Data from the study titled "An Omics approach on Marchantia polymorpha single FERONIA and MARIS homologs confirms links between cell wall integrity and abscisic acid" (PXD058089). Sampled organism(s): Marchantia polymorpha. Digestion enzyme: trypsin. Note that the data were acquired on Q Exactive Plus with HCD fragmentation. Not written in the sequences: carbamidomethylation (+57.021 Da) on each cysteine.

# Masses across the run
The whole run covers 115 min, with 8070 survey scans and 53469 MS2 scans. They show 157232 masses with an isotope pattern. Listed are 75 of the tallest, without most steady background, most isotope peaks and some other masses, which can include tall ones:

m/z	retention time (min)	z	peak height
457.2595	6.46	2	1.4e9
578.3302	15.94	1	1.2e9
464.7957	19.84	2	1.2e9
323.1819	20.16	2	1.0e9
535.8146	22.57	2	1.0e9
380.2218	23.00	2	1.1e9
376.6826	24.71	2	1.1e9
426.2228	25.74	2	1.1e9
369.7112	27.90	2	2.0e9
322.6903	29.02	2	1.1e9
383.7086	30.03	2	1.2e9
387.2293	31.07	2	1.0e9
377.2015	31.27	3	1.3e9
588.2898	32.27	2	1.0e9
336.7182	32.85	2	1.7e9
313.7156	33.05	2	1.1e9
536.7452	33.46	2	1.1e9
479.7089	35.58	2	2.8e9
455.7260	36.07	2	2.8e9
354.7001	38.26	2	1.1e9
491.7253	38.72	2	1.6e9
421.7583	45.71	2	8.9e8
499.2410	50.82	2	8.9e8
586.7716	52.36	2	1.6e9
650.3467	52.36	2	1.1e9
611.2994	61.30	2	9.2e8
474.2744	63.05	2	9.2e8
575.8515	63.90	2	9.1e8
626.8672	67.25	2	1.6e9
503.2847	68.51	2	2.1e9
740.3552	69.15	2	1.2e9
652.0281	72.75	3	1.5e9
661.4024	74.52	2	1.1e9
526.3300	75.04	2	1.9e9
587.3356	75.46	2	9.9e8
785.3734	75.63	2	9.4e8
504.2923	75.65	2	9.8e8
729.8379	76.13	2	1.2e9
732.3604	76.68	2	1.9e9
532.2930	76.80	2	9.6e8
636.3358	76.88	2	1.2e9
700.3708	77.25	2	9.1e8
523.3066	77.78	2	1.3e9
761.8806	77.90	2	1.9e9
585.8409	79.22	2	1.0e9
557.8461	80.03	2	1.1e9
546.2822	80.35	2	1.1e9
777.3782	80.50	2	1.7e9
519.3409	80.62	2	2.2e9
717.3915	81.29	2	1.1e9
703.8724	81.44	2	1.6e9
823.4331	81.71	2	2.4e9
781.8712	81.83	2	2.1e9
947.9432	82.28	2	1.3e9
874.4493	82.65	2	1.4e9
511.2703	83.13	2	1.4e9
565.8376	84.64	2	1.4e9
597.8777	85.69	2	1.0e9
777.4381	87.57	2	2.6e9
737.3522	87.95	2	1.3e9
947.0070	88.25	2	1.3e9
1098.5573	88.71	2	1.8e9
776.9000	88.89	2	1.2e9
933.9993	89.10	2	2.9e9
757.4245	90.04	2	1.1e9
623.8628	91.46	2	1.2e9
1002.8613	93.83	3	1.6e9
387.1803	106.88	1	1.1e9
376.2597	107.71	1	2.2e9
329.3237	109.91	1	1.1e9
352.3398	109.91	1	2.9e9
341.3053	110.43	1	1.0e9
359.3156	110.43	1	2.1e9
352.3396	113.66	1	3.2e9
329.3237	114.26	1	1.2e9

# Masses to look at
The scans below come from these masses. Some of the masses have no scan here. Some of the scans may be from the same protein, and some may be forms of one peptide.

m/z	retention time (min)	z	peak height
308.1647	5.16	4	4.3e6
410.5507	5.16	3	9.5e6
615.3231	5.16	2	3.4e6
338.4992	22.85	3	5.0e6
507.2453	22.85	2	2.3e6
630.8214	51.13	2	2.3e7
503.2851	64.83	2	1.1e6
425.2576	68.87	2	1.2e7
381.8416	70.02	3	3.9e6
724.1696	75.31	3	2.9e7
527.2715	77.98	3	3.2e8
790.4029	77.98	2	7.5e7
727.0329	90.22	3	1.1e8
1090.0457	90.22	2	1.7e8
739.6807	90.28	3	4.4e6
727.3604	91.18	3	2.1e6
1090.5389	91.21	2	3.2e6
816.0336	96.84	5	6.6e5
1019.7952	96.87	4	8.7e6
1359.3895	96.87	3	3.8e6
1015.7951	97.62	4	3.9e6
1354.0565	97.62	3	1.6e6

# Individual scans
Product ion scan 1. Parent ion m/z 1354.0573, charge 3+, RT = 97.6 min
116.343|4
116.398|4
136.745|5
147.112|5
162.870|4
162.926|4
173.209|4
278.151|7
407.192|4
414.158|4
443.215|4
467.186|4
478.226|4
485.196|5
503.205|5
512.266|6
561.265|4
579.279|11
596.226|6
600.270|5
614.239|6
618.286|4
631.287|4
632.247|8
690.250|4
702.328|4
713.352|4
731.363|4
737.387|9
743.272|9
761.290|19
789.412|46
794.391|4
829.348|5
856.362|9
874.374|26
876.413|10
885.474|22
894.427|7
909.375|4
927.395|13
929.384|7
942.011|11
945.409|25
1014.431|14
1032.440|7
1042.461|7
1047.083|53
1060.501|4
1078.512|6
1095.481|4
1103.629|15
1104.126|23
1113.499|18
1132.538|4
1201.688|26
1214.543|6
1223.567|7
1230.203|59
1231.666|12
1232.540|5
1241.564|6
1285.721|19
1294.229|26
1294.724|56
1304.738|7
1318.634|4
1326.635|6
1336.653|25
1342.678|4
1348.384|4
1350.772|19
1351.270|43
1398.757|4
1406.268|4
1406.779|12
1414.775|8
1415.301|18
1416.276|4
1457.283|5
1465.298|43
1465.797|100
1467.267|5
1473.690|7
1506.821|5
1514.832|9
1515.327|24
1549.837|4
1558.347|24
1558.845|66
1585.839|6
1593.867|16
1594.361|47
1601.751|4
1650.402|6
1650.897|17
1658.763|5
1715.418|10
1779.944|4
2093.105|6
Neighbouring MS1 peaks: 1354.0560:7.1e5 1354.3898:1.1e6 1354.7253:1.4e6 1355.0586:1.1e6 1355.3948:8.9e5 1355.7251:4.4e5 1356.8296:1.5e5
Peak annotations: y1 (147.112), y2 (278.151), y3 (407.192), b5-18 (414.158), y4 (478.226), b6-18 (485.196), b6 (503.205), int(PITAE) (512.266), y5-18 (561.265), y5 (579.279), b7-18 (614.239), b7 (632.247), b8-18 (743.272), b8 (761.290), y7 (789.412), b9-18 (856.362), b9 (874.374), y16^2 (885.474), b10-18 (927.395), y17^2 (942.011), b10 (945.409), b11-18 (1014.431), b11 (1032.440), y19^2 (1047.083), y20^2 (1103.629), y20^2 13C (1104.126), b12-18 (1113.499), y22^2 (1201.688), b13-18 (1214.543), y23^2 (1230.203), b13 (1232.540), y24-17^2 (1285.721), y24^2 (1294.229), y24^2 13C (1294.724), parent-17^3 (1348.384), y25^2 (1350.772), y25^2 13C (1351.270), y26-17^2 (1406.268), y26-17^2 13C (1406.779), y26^2 (1414.775), b29-17^2 (1457.283), y27^2 (1465.298), b29^2 (1465.797), b15 (1473.690), y28^2 (1514.832), y28^2 13C (1515.327), y29-17^2 (1549.837), y29^2 (1558.347), y29^2 13C (1558.845), y30^2 (1593.867), y30^2 13C (1594.361), b16 (1601.751), y31^2 (1650.402), y31^2 13C (1650.897), b17 (1658.763)
Best candidate: AGDSTAEELASVTQLQGPVLPIISERPAVELVPITAEMK (confidence 99%)

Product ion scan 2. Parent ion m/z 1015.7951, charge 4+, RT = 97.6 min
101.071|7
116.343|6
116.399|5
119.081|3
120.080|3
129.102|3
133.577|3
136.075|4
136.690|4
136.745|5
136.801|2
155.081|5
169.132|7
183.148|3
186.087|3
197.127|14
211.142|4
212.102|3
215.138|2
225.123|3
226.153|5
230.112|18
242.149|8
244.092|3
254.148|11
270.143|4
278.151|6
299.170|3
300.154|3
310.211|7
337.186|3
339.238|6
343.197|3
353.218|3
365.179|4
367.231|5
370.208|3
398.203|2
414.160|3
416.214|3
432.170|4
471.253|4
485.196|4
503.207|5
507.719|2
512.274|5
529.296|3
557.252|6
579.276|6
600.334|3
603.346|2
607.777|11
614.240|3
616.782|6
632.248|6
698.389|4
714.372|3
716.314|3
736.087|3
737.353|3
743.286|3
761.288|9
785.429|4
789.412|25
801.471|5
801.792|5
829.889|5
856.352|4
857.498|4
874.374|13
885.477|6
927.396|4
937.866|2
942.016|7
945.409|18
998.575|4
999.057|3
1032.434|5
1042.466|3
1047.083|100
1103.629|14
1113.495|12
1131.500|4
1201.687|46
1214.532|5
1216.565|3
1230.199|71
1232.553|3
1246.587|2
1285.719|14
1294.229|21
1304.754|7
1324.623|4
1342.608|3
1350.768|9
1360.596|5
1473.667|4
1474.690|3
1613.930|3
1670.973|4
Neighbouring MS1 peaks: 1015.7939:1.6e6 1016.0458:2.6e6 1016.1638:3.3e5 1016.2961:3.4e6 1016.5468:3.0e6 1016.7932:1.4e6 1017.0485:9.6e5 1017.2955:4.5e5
The same neutral mass as scan 1, at another charge and at about the same time. Recurring here: scan 1's y16^2, y17^2, y19^2, y20^2, y22^2, y23^2, y24^2 and y25^2.
Peak annotations: a2 (101.071), y1-18 (129.102), int(GP) (155.081), int(PV-28) (169.132), int(LP-28) (183.148), int(QG) (186.087), int(PV) (197.127), int(LP) (211.142), int(TQ-18) (212.102), int(IT) (215.138), int(TQ) (230.112), int(QL) (242.149), b3 (244.092), int(GPV) (254.148), y2 (278.151), int(LQG) (299.170), int(AVE) (300.154), int(PVL) (310.211), int(TQL) (343.197), int(GPVL) (367.231), int(QLQ) (370.208), b5-18 (414.160), int(SVTQ) (416.214), b5 (432.170), int(TQLQ) (471.253), b6-18 (485.196), b6 (503.207), y5 (579.276), b7-18 (614.240), b7 (632.248), y19^3 (698.389), y20^3 (736.087), b8-18 (743.286), b8 (761.288), y7 (789.412), y22^3 (801.471), b9-18 (856.352), b9 (874.374), y16^2 (885.477), b10-18 (927.396), y17^2 (942.016), b10 (945.409), b11 (1032.434), y19^2 (1047.083), y20^2 (1103.629), b12-18 (1113.495), b12 (1131.500), y22^2 (1201.687), b13-18 (1214.532), y23^2 (1230.199), b13 (1232.553), y24-17^2 (1285.719), y24^2 (1294.229), b14-18 (1342.608), y25^2 (1350.768), b14 (1360.596)
Best candidate: AGDSTAEELASVTQLQGPVLPIISERPAVELVPITAEMK (confidence 99%)

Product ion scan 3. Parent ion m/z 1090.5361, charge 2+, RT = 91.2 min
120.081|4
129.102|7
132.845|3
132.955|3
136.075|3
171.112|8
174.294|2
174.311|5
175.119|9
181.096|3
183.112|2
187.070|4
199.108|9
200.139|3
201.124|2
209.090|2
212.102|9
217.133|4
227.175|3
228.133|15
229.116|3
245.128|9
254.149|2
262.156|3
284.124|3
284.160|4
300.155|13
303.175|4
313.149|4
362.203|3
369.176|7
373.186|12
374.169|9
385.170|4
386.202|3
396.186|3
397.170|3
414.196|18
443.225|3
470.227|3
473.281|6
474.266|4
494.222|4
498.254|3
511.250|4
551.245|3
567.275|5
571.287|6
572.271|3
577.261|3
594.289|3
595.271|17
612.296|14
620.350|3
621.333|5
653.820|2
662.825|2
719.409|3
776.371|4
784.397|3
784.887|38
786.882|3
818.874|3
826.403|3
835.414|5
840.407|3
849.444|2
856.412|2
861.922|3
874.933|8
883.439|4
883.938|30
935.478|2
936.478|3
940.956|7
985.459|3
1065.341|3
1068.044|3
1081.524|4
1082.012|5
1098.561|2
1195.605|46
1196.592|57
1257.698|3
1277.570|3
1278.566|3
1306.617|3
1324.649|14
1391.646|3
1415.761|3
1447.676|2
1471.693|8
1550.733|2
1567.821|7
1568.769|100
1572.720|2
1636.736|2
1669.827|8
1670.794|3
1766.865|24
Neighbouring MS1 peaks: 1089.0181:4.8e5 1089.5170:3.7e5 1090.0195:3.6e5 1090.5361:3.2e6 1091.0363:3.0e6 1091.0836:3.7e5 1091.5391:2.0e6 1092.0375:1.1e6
Peak annotations: F immonium (120.081), Y immonium (136.075), int(GL) (171.112), y1 (175.119), int(PT-18) (181.096), b2 (187.070), int(PT) (199.108), int(LN-28) (200.139), int(DL-28) (201.124), int(NP) (212.102), int(PF-28) (217.133), int(LN) (228.133), int(DL) (229.116), int(PF) (245.128), b3 (300.155), y2 (303.175), int(NPT) (313.149), int(PFQ[Deamidated]) (374.169), a4 (386.202), b4-18 (396.186), b4-17 (397.170), b4 (414.196), int(PTPF) (443.225), y4 (473.281), b5-17 (494.222), b5 (511.250), int(PTPFQ[Deamidated]) (572.271), b6-18 (594.289), b6-17 (595.271), b6 (612.296), y5 (620.350), y11-18^2 (653.820), y11^2 (662.825), y6 (719.409), y13-17^2 (776.371), y13^2 (784.887), y14-18^2 (826.403), y14^2 (835.414), b8 (856.412), y15-18^2 (874.933), y15^2 (883.938), y8 (935.478), y16^2 (940.956), b9 (985.459), parent-18^2 (1081.524), parent-17^2 (1082.012), y9 (1098.561), y10 (1195.605), y11 (1324.649), y13 (1568.769), y14 (1669.827), y15 (1766.865)
Best candidate: ADLNPTPFQ[Deamidated]PYSEVFGLQR (confidence 98%)

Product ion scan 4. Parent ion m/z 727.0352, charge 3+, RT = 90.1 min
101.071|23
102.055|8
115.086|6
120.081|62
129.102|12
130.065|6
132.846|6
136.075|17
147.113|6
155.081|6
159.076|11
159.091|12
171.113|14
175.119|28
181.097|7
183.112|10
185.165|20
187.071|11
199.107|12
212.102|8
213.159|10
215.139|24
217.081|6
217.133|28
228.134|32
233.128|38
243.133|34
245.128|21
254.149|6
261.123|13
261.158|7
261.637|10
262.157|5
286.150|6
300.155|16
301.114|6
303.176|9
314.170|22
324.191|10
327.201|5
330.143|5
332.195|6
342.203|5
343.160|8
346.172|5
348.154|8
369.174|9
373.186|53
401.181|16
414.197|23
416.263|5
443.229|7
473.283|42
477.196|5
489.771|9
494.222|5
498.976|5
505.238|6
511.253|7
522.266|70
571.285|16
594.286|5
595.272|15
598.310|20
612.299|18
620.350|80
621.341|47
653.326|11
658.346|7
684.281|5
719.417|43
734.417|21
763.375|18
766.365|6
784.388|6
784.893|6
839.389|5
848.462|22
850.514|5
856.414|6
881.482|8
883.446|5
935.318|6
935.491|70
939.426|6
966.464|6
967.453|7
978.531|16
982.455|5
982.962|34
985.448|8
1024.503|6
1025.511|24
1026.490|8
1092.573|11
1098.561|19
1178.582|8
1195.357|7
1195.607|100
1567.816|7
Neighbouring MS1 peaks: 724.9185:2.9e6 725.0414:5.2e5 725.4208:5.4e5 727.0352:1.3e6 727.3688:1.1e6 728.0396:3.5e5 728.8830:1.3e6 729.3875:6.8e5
Compared with scan 3, the neutral mass is about 0.97 Da lighter. Recurring here: that scan's y1, y2, y4, y5, y6, y8, y9 and y10. Shifted by that mass, divided by the ion's charge: that scan's y13^2 to 784.388, y15^2 to 883.446.
Peak annotations: Q immonium (101.071), E immonium (102.055), F immonium (120.081), Y immonium (136.075), a2 (159.076), int(GL) (171.113), y1 (175.119), int(PT-18) (181.097), b2 (187.071), int(PT) (199.107), int(NP) (212.102), int(SE) (217.081), int(PF-28) (217.133), int(LN) (228.134), int(PY-28) (233.128), int(PF) (245.128), int(PY) (261.123), y2-17 (286.150), b3 (300.155), y2 (303.176), int(PYS-18) (330.143), int(DLN) (343.160), int(PYS) (348.154), int(PFQ) (373.186), b4 (414.197), y3 (416.263), int(PTPF) (443.229), y4 (473.283), int(PYSE) (477.196), b5-17 (494.222), b5 (511.253), int(PTPFQ) (571.285), b6-18 (594.286), b6-17 (595.272), y10^2 (598.310), b6 (612.299), y5 (620.350), y11-18^2 (653.326), y6 (719.417), y13^2 (784.388), y13^2 13C (784.893), b8-17 (839.389), y7 (848.462), b8 (856.414), y15^2 (883.446), y8 (935.491), b9-18 (966.464), b9-17 (967.453), y9 (1098.561), y10-17 (1178.582), y10 (1195.607)
Best candidate: ADLNPTPFQPYSEVFGLQR (confidence 99%)

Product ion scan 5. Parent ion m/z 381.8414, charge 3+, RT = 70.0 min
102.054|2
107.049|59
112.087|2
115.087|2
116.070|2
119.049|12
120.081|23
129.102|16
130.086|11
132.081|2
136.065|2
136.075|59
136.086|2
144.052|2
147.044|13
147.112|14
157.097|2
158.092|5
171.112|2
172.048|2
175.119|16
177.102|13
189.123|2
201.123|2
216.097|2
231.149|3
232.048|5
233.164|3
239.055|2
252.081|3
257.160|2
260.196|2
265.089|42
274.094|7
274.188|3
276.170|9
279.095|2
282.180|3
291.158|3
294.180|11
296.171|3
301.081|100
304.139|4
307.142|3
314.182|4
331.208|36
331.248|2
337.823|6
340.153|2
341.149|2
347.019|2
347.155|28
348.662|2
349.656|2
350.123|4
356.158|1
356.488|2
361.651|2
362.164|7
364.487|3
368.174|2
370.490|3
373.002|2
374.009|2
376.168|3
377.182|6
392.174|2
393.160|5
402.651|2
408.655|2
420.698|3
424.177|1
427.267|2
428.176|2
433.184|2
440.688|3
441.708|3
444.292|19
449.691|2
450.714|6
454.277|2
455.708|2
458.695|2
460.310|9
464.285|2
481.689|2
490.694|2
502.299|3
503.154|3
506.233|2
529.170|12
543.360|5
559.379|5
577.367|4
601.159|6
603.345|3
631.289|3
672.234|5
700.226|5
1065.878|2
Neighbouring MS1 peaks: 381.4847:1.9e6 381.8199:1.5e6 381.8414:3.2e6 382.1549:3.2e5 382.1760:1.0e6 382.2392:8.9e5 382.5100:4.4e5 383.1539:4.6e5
Peak annotations: E immonium (102.054), R-17 immonium (112.087), F immonium (120.081), y1-17 (158.092), y1 (175.119), a2 (216.097), y2-17 (257.160), y2 (274.188), y3-17 (314.182), y3 (331.208), y6-17^2 (340.153), y7-18^2 (368.174), parent-17^3 (376.168), y7^2 (377.182), y4-17 (427.267), y8-18^2 (441.708), y4 (444.292), y8^2 (450.714), y9-18^2 (506.233), y5 (543.360), b5 (601.159), b6 (700.226)
Best candidate: NEFGDVIGVR with a calcium ion in place of two protons (+37.947 Da) (unlocalised) (confidence 90%)

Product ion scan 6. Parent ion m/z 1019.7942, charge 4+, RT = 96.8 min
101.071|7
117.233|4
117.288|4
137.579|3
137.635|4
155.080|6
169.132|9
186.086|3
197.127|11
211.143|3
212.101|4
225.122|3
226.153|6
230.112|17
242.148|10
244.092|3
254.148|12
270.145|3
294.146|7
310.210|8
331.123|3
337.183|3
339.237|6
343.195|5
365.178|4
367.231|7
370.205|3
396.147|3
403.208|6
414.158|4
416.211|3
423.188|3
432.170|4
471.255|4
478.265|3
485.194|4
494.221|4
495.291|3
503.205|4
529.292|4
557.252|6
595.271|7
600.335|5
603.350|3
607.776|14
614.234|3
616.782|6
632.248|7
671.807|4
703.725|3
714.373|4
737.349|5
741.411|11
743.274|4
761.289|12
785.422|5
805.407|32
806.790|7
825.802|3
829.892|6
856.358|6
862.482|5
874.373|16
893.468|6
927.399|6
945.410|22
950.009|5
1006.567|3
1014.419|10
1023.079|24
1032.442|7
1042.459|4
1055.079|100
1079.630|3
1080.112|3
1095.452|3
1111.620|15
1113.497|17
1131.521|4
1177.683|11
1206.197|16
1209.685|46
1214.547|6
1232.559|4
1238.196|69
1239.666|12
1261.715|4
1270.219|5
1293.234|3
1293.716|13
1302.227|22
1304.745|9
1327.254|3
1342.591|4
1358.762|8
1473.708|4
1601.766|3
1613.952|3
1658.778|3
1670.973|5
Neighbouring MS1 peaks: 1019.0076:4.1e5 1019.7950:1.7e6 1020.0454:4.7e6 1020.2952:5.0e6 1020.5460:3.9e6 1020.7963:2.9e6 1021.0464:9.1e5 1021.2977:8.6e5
Compared with scan 2, this peptide measures about 16.00 Da heavier. The peaks in common include that scan's b6, b7, b8, b9, b10, b11, b12 and b13. Moved by the same mass, divided by the ion's charge: that scan's y2 to 294.146, y5 to 595.271, y7 to 805.407, y16^2 to 893.468, y17^2 to 950.009.
Peak annotations: a2 (101.071), int(GP) (155.080), int(PV-28) (169.132), int(QG) (186.086), int(PV) (197.127), int(LP) (211.143), int(TQ-18) (212.101), int(TQ) (230.112), int(QL) (242.148), b3 (244.092), int(GPV) (254.148), y2 (294.146), int(PVL) (310.210), b4 (331.123), int(TQL) (343.195), int(GPVL) (367.231), int(QLQ) (370.205), y7^2 (403.208), b5-18 (414.158), int(SVTQ) (416.211), y3 (423.188), b5 (432.170), int(TQLQ) (471.255), b6-18 (485.194), y4 (494.221), b6 (503.205), y5 (595.271), b7-18 (614.234), b7 (632.248), y19^3 (703.725), y20^3 (741.411), b8-18 (743.274), b8 (761.289), y7 (805.407), y22^3 (806.790), y23^3 (825.802), b9-18 (856.358), b9 (874.373), y16^2 (893.468), b10-18 (927.399), b10 (945.410), y17^2 (950.009), y19-64^2 (1023.079), b11 (1032.442), y19^2 (1055.079), y20^2 (1111.620), b12-18 (1113.497), b12 (1131.521), y22-64^2 (1177.683), y23-64^2 (1206.197), y22^2 (1209.685), b13-18 (1214.547), b13 (1232.559), y23^2 (1238.196), y24-64^2 (1270.219), y24-17^2 (1293.716), y24^2 (1302.227), b14-18 (1342.591), y25^2 (1358.762), b15 (1473.708), b16 (1601.766), b17 (1658.778)
Best candidate: AGDSTAEELASVTQLQGPVLPIISERPAVELVPITAEM[Oxidation]K (confidence 99%)

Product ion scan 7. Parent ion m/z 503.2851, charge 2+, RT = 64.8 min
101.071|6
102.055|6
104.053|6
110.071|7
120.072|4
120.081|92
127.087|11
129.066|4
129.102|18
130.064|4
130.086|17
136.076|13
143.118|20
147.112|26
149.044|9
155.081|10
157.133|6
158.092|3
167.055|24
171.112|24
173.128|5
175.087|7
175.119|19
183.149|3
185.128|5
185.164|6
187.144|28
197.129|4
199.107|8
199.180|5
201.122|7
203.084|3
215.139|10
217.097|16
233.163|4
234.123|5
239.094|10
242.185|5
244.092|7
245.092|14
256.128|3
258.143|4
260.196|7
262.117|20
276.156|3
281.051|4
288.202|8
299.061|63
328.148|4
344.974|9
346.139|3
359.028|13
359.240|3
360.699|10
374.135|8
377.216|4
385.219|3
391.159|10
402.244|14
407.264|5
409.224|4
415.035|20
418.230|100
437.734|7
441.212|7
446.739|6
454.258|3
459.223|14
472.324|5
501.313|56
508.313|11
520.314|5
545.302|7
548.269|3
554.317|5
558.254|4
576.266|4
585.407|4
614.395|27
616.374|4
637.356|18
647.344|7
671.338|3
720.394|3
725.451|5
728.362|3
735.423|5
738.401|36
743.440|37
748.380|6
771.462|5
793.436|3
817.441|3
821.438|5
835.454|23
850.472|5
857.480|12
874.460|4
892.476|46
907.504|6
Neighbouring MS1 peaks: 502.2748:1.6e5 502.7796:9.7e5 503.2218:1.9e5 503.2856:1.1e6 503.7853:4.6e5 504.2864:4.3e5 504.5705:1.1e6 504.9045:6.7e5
Peak annotations: E immonium (102.055), F immonium (120.081), y1-18 (129.102), y1-17 (130.086), a2 (143.118), y1 (147.112), b2 (171.112), y2-18 (242.185), int(GPT) (256.128), y2 (260.196), int(PTE) (328.148), y6-18^2 (360.699), y3 (407.264), y7-18^2 (409.224), y7^2 (418.230), y8-18^2 (437.734), y8^2 (446.739), y4 (508.313), int(PTETF) (576.266), y5 (637.356), y6-18 (720.394), b7-18 (728.362), y6 (738.401), y7-18 (817.441), y7 (835.454), y8-18 (874.460), y8 (892.476)
Best candidate: LGPTETFLK (confidence 99%)
Likely co-fragmented peptide: FNEIVNLR, 2+, precursor 502.78. Ions: y1 (175.119), b2 (262.117), y2 (288.202), b3 (391.159), y3 (402.244), y4 (501.313), y5 (614.395), y6 (743.440), y7 (857.480)

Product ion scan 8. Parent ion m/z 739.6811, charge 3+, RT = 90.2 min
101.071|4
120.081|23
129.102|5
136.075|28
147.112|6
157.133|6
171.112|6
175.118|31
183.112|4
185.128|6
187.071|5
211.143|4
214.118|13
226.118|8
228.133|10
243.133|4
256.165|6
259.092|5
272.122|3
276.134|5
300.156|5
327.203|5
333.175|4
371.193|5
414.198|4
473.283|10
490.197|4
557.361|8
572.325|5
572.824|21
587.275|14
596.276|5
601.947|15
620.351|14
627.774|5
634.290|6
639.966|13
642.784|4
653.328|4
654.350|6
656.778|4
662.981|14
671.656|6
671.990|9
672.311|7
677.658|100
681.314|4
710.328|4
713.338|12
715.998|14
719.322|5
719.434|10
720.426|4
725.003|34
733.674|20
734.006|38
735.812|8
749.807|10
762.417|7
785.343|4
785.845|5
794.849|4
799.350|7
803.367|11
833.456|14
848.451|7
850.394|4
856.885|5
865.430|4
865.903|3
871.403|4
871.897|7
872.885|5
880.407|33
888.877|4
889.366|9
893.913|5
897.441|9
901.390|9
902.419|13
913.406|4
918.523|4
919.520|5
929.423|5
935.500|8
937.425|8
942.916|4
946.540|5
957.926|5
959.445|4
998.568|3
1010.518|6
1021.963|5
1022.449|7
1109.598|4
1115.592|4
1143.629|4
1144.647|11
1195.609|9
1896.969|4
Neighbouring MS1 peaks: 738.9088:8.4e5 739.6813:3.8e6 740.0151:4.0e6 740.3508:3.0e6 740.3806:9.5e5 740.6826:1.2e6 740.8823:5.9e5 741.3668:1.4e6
Peak annotations: none made
Best candidate: no peptide assigned

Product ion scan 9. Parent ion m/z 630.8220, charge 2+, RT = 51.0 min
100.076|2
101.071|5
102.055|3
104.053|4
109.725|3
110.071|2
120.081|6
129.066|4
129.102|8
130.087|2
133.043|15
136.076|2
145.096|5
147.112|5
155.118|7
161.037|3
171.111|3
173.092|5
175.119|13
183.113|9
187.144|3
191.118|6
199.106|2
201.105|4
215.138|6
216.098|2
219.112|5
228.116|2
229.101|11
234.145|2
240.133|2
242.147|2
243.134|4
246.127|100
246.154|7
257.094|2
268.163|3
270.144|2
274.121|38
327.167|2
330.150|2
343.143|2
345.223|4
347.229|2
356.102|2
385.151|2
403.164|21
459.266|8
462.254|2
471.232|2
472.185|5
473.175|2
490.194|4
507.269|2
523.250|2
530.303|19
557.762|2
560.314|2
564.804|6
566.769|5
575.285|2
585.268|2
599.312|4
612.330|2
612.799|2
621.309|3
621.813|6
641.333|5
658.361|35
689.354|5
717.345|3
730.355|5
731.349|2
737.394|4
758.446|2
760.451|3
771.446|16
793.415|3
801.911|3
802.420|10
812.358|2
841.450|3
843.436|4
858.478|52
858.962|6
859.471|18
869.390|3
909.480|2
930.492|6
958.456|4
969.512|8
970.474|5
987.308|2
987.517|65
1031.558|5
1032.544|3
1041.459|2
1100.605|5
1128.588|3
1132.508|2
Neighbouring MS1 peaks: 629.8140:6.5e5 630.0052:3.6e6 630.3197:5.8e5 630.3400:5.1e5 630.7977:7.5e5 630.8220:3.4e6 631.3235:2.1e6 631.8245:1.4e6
Peak annotations: Q immonium (101.071), E immonium (102.055), a1 (133.043), int(VA) (171.111), y1 (175.119), int(LE-28) (215.138), int(LQ) (242.147), int(LE) (243.134), a2 (246.127), y2 (246.154), b2 (274.121), y3 (345.223), b3-18 (385.151), b3 (403.164), y4 (459.266), b4-18 (472.185), b4 (490.194), y5 (530.303), b5-18 (585.268), parent-18^2 (621.813), y6-17 (641.333), y6 (658.361), y7 (771.446), y8-17 (841.450), y8 (858.478), y9-18 (969.512), y9 (987.517), y10 (1100.605)
Best candidate: CLESLQANVAR (confidence 99%)

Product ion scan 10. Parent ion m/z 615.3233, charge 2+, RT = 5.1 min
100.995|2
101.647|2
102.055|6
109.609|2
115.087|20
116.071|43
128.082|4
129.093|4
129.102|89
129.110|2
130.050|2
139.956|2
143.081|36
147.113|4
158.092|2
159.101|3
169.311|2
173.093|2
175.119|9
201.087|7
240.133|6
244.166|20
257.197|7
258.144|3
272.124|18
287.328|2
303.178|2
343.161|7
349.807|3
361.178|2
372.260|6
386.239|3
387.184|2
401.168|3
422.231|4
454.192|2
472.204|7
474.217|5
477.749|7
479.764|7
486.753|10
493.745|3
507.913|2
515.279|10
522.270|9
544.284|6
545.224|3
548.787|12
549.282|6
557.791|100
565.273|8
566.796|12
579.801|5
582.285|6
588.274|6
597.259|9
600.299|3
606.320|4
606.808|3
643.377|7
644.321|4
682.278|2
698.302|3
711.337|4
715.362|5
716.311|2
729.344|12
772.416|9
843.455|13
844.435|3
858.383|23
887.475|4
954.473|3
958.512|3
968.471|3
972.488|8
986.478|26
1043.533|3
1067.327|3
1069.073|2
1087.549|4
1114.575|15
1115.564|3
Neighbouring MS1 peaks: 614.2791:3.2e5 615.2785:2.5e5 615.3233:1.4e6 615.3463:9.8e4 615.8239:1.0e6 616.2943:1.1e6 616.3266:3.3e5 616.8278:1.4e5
Peak annotations: E immonium (102.055), a2 (115.087), y1 (116.071), b2 (143.081), int(AE-28) (173.093), int(AE) (201.087), int(EK-18) (240.133), y2 (244.166), int(KK) (257.197), int(EK) (258.144), b3 (272.124), b4 (343.161), y3 (372.260), int(EKK) (386.239), int(EKE) (387.184), int(AEAE) (401.168), b5-18 (454.192), b5 (472.204), y8^2 (479.764), b9^2 (493.745), int(KEEK) (515.279), y9^2 (544.284), b10-18^2 (548.787), b10-17^2 (549.282), b10^2 (557.791), y10^2 (579.801), b6-18 (582.285), b6 (600.299), parent-18^2 (606.320), parent-17^2 (606.808), b7-18 (711.337), b7 (729.344), b8 (858.383), y7 (887.475), y8 (958.512), b9-18 (968.471), b9 (986.478), b10 (1114.575)
Best candidate: AAEAEKEEKKP (confidence 99%)

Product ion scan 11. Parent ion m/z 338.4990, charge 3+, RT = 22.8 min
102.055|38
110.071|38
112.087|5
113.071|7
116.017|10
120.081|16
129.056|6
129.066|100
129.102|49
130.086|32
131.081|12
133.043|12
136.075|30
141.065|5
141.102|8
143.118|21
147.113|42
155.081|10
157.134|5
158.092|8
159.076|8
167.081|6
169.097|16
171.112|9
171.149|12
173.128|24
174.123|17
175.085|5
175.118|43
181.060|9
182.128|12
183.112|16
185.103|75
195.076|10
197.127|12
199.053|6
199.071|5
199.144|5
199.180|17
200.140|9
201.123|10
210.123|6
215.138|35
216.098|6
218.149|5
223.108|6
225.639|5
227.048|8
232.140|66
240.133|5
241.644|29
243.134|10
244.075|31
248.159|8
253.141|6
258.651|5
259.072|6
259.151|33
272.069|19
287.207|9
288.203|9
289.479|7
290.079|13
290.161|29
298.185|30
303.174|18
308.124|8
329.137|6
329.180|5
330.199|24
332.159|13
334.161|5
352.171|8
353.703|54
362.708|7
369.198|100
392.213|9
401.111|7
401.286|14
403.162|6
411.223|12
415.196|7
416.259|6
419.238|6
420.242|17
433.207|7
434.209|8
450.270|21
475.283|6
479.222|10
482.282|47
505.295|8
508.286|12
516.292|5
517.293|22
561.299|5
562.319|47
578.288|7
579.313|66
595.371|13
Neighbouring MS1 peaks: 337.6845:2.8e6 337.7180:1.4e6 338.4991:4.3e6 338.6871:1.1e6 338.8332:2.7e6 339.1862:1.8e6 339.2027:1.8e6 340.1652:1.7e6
Peak annotations: a1 (102.055), H immonium (110.071), R-17 immonium (112.087), C(cam) immonium (133.043), y1-17 (158.092), y1 (175.118), y3^2 (185.103), y2 (232.140), y4^2 (241.644), b2-18 (272.069), b2 (290.079), y5^2 (298.185), y3-17 (352.171), y6-18^2 (353.703), y6^2 (362.708), y3 (369.198), b3-18 (401.111), int(CEL) (403.162), y7-17^2 (434.209), y4 (482.282), y5 (595.371)
Best candidate: ECELIHGR (confidence 99%)

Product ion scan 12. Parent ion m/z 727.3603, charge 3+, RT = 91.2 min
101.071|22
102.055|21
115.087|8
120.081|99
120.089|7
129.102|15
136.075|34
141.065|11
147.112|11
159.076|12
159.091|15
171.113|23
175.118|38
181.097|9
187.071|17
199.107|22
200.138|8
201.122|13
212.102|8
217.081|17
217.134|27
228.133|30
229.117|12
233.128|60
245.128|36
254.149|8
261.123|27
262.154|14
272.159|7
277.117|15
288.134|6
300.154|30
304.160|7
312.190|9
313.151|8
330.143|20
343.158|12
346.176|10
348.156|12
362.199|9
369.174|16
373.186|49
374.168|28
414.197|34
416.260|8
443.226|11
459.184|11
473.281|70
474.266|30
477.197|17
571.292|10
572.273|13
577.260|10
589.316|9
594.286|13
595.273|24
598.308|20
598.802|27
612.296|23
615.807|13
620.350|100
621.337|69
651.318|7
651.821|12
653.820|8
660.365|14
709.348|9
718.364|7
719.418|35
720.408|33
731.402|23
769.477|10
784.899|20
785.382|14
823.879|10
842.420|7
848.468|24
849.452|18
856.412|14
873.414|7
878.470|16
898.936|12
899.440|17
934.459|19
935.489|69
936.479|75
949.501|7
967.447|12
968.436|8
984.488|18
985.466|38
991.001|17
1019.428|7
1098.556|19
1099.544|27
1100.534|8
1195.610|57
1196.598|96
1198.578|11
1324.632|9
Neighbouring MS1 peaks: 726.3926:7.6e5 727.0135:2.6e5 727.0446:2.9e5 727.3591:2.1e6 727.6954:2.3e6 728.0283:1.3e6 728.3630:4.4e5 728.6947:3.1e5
The same neutral mass as scan 3, at another charge and at about the same time. The peaks in common include scan 3's b9, y1, y4, y5, y6, y8, y9 and y10.
Peak annotations: Q immonium (101.071), E immonium (102.055), F immonium (120.081), Y immonium (136.075), a2 (159.076), y1 (175.118), b2 (187.071), a3 (272.159), b3 (300.154), int(NPT) (313.151), int(PYS-18) (330.143), int(DLN) (343.158), int(TPF) (346.176), int(PYS) (348.156), int(PFQ[Deamidated]) (374.168), b4 (414.197), y3 (416.260), int(PTPF) (443.226), y4 (473.281), int(Q[Deamidated]PYS) (477.197), int(PTPFQ[Deamidated]) (572.273), b6-18 (594.286), b6-17 (595.273), y10^2 (598.308), b6 (612.296), y5 (620.350), y11-18^2 (653.820), b7 (709.348), y6 (719.418), y7 (848.468), b8 (856.412), y8 (935.489), b9-18 (967.447), b9-17 (968.436), b9 (985.466), y9 (1098.556), y10 (1195.610)
Best candidate: ADLNPTPFQ[Deamidated]PYSEVFGLQR (confidence 98%)

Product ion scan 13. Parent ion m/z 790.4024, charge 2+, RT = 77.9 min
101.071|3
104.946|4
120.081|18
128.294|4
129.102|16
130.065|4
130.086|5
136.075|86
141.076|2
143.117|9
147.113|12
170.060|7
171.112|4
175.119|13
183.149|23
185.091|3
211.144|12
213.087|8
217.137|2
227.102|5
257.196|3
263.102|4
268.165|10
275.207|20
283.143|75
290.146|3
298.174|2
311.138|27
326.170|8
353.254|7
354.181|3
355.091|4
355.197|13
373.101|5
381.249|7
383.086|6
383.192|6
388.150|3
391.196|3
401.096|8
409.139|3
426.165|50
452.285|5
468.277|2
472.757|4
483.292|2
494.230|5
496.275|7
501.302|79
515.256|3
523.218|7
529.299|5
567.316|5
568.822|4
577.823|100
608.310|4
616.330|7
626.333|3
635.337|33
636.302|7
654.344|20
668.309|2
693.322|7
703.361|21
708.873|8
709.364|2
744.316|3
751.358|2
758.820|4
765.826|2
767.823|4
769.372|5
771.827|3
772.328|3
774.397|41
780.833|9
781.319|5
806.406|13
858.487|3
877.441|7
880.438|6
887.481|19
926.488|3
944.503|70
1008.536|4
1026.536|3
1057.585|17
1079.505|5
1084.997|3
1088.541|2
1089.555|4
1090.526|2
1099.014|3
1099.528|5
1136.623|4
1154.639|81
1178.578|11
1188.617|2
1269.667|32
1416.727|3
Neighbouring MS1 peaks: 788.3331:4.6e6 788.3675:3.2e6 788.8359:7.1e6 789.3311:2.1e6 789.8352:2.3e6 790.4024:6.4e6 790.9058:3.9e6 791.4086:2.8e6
Peak annotations: F immonium (120.081), y1-18 (129.102), y1-17 (130.086), Y immonium (136.075), int(LG-28) (143.117), y1 (147.113), int(LG) (171.112), int(PL-28) (183.149), int(DP-28) (185.091), int(PL) (211.144), int(DP) (213.087), int(PE) (227.102), y2-18 (257.196), int(FD) (263.102), int(PLG) (268.165), y2 (275.207), a2 (283.143), b2 (311.138), int(DPL) (326.170), int(PEK) (355.197), int(PLGL) (381.249), int(DPLG) (383.192), b3 (426.165), int(PLGLA) (452.285), y9^2 (472.757), y4-18 (483.292), y4 (501.302), b4 (523.218), y10^2 (529.299), y11-18^2 (568.822), y11^2 (577.823), a5 (608.310), y5 (616.330), y12-18^2 (626.333), y12^2 (635.337), b5 (636.302), b6 (693.322), y6 (703.361), y13^2 (708.873), y7 (774.397), b7 (806.406), b8 (877.441), y8 (887.481), y9-18 (926.488), y9 (944.503), y10 (1057.585), b10 (1079.505), y11-18 (1136.623), y11 (1154.639), y12 (1269.667), y13 (1416.727)
Best candidate: YFDPLGLASDPEKK (confidence 99%)

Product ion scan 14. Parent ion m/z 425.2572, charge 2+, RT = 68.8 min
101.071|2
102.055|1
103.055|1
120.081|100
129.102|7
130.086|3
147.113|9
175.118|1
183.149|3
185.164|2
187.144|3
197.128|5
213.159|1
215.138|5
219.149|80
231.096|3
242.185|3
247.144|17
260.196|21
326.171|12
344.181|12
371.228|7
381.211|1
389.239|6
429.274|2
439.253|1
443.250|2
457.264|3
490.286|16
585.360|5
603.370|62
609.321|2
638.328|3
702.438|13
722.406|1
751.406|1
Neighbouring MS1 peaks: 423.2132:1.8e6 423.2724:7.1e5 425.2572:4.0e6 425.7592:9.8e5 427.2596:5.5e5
Peak annotations: E immonium (102.055), F immonium (120.081), y1-18 (129.102), y1-17 (130.086), y1 (147.113), int(VL-28) (185.164), int(LT-28) (187.144), int(LT-18) (197.128), int(VL) (213.159), int(LT) (215.138), a2 (219.149), int(TE) (231.096), y2-18 (242.185), b2 (247.144), y2 (260.196), int(LTE-18) (326.171), int(LTE) (344.181), y3-18 (371.228), y3 (389.239), int(VLTE) (443.250), int(LTEL) (457.264), y4 (490.286), y5-18 (585.360), y5 (603.370), y6 (702.438)
Best candidate: FVLTELK (confidence 99%)

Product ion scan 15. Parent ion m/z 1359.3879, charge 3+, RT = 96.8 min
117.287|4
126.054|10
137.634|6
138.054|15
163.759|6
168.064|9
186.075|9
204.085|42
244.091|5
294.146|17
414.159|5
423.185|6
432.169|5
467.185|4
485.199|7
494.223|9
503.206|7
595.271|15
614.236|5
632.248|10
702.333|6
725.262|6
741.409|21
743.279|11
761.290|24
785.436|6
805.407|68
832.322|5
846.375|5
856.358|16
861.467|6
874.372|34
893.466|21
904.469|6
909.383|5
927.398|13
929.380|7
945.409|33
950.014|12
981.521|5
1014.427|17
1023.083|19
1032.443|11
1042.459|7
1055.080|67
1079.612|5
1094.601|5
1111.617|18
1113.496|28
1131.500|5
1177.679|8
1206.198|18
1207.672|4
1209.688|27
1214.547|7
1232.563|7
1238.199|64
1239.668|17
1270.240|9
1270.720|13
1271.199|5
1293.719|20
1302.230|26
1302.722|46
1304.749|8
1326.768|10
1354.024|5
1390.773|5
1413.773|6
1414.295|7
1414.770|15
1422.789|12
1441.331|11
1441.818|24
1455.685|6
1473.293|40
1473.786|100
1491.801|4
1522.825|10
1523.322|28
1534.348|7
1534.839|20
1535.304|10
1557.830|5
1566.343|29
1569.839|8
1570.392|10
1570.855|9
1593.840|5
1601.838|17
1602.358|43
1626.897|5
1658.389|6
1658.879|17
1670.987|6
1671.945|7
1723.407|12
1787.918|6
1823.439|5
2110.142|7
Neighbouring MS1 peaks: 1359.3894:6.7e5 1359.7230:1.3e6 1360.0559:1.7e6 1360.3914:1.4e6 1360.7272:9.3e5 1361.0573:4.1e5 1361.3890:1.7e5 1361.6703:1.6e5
Same neutral mass as scan 6, in a different charge state and at about the same time. The peaks in common include scan 6's y7, y16^2, y17^2, y19^2, y20^2, y22^2, y23^2 and y24^2.
Peak annotations: b3 (244.091), y2 (294.146), b5-18 (414.159), y3 (423.185), b5 (432.169), b6-18 (485.199), y4 (494.223), b6 (503.206), y5 (595.271), b7-18 (614.236), b7 (632.248), y7-64 (741.409), b8-18 (743.279), b8 (761.290), y14^2 (785.436), y7 (805.407), a9 (846.375), b9-18 (856.358), y16-64^2 (861.467), b9 (874.372), y16^2 (893.466), y8 (904.469), b10-18 (927.398), b10 (945.409), y17^2 (950.014), b11-18 (1014.427), y19-64^2 (1023.083), b11 (1032.443), y19^2 (1055.080), y20^2 (1111.617), b12-18 (1113.496), b12 (1131.500), y22-64^2 (1177.679), y23-64^2 (1206.198), y22^2 (1209.688), b13-18 (1214.547), b13 (1232.563), y23^2 (1238.199), y24-17^2 (1293.719), y24^2 (1302.230), y24^2 13C (1302.722), y13 (1413.773), y26-17^2 (1414.295), y26^2 (1422.789), b15-18 (1455.685), y27^2 (1473.293), y27^2 13C (1473.786), y28^2 (1522.825), y28^2 13C (1523.322), y29-17^2 (1557.830), y29^2 (1566.343), y14 (1569.839), y14 13C (1570.855)
Best candidate: AGDSTAEELASVTQLQGPVLPIISERPAVELVPITAEM[Oxidation]K (confidence 99%)

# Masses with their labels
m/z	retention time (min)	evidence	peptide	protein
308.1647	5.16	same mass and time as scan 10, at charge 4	AAEAEKEEKKP	60S ribosomal protein L13 (A0A176VM06)
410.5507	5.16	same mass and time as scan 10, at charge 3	AAEAEKEEKKP	60S ribosomal protein L13 (A0A176VM06)
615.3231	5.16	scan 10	AAEAEKEEKKP	60S ribosomal protein L13 (A0A176VM06)
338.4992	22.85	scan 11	ECELIHGR	Chlorophyll a-b binding protein, chloroplastic (A0A176VRB8)
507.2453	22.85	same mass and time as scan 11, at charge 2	ECELIHGR	Chlorophyll a-b binding protein, chloroplastic (A0A176VRB8)
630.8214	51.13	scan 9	CLESLQANVAR	a variant or close relative of 60S ribosomal protein L13 (A0A176VM06)
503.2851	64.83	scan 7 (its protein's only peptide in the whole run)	LGPTETFLK	Uncharacterized protein (A0A176VRV0) (rests on one peptide)
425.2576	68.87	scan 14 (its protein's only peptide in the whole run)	FVLTELK	Bifunctional inhibitor/plant lipid transfer protein/seed storage helical domain-containing protein (A0AAF6BVF1) (rests on one peptide)
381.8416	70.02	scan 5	NEFGDVIGVR with a calcium ion in place of two protons (+37.947 Da) (unlocalised)	Chlorophyll a-b binding protein, chloroplastic (A0A176VRB8)
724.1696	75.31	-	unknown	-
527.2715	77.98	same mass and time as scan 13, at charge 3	YFDPLGLASDPEKK	Chlorophyll a-b binding protein, chloroplastic (A0A176VRB8)
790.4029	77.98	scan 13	YFDPLGLASDPEKK	Chlorophyll a-b binding protein, chloroplastic (A0A176VRB8)
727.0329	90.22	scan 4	ADLNPTPFQPYSEVFGLQR	Chlorophyll a-b binding protein, chloroplastic (A0A176VRB8)
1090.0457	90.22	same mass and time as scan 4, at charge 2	ADLNPTPFQPYSEVFGLQR	Chlorophyll a-b binding protein, chloroplastic (A0A176VRB8)
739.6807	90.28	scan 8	unknown	-
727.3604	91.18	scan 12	ADLNPTPFQ[Deamidated]PYSEVFGLQR	Chlorophyll a-b binding protein, chloroplastic (A0A176VRB8)
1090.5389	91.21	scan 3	ADLNPTPFQ[Deamidated]PYSEVFGLQR	Chlorophyll a-b binding protein, chloroplastic (A0A176VRB8)
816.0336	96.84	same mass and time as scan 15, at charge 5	AGDSTAEELASVTQLQGPVLPIISERPAVELVPITAEM[Oxidation]K	60S ribosomal protein L13 (A0A176VM06)
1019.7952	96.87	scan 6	AGDSTAEELASVTQLQGPVLPIISERPAVELVPITAEM[Oxidation]K	60S ribosomal protein L13 (A0A176VM06)
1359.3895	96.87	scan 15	AGDSTAEELASVTQLQGPVLPIISERPAVELVPITAEM[Oxidation]K	60S ribosomal protein L13 (A0A176VM06)
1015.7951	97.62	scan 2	AGDSTAEELASVTQLQGPVLPIISERPAVELVPITAEMK	60S ribosomal protein L13 (A0A176VM06)
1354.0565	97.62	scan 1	AGDSTAEELASVTQLQGPVLPIISERPAVELVPITAEMK	60S ribosomal protein L13 (A0A176VM06)

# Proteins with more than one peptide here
- Scans 1, 2, 6, 9, 10 and 15: 3 peptides of 60S ribosomal protein L13 (AXG93_891s1000, A0A176VM06) or of its close relatives.
- Scans 3, 4, 5, 11, 12 and 13: 4 peptides of Chlorophyll a-b binding protein, chloroplastic (AXG93_2284s1010, A0A176VRB8). These scans cover residues 121-130, 135-153, 156-163 and 240-253 of its 307 residues.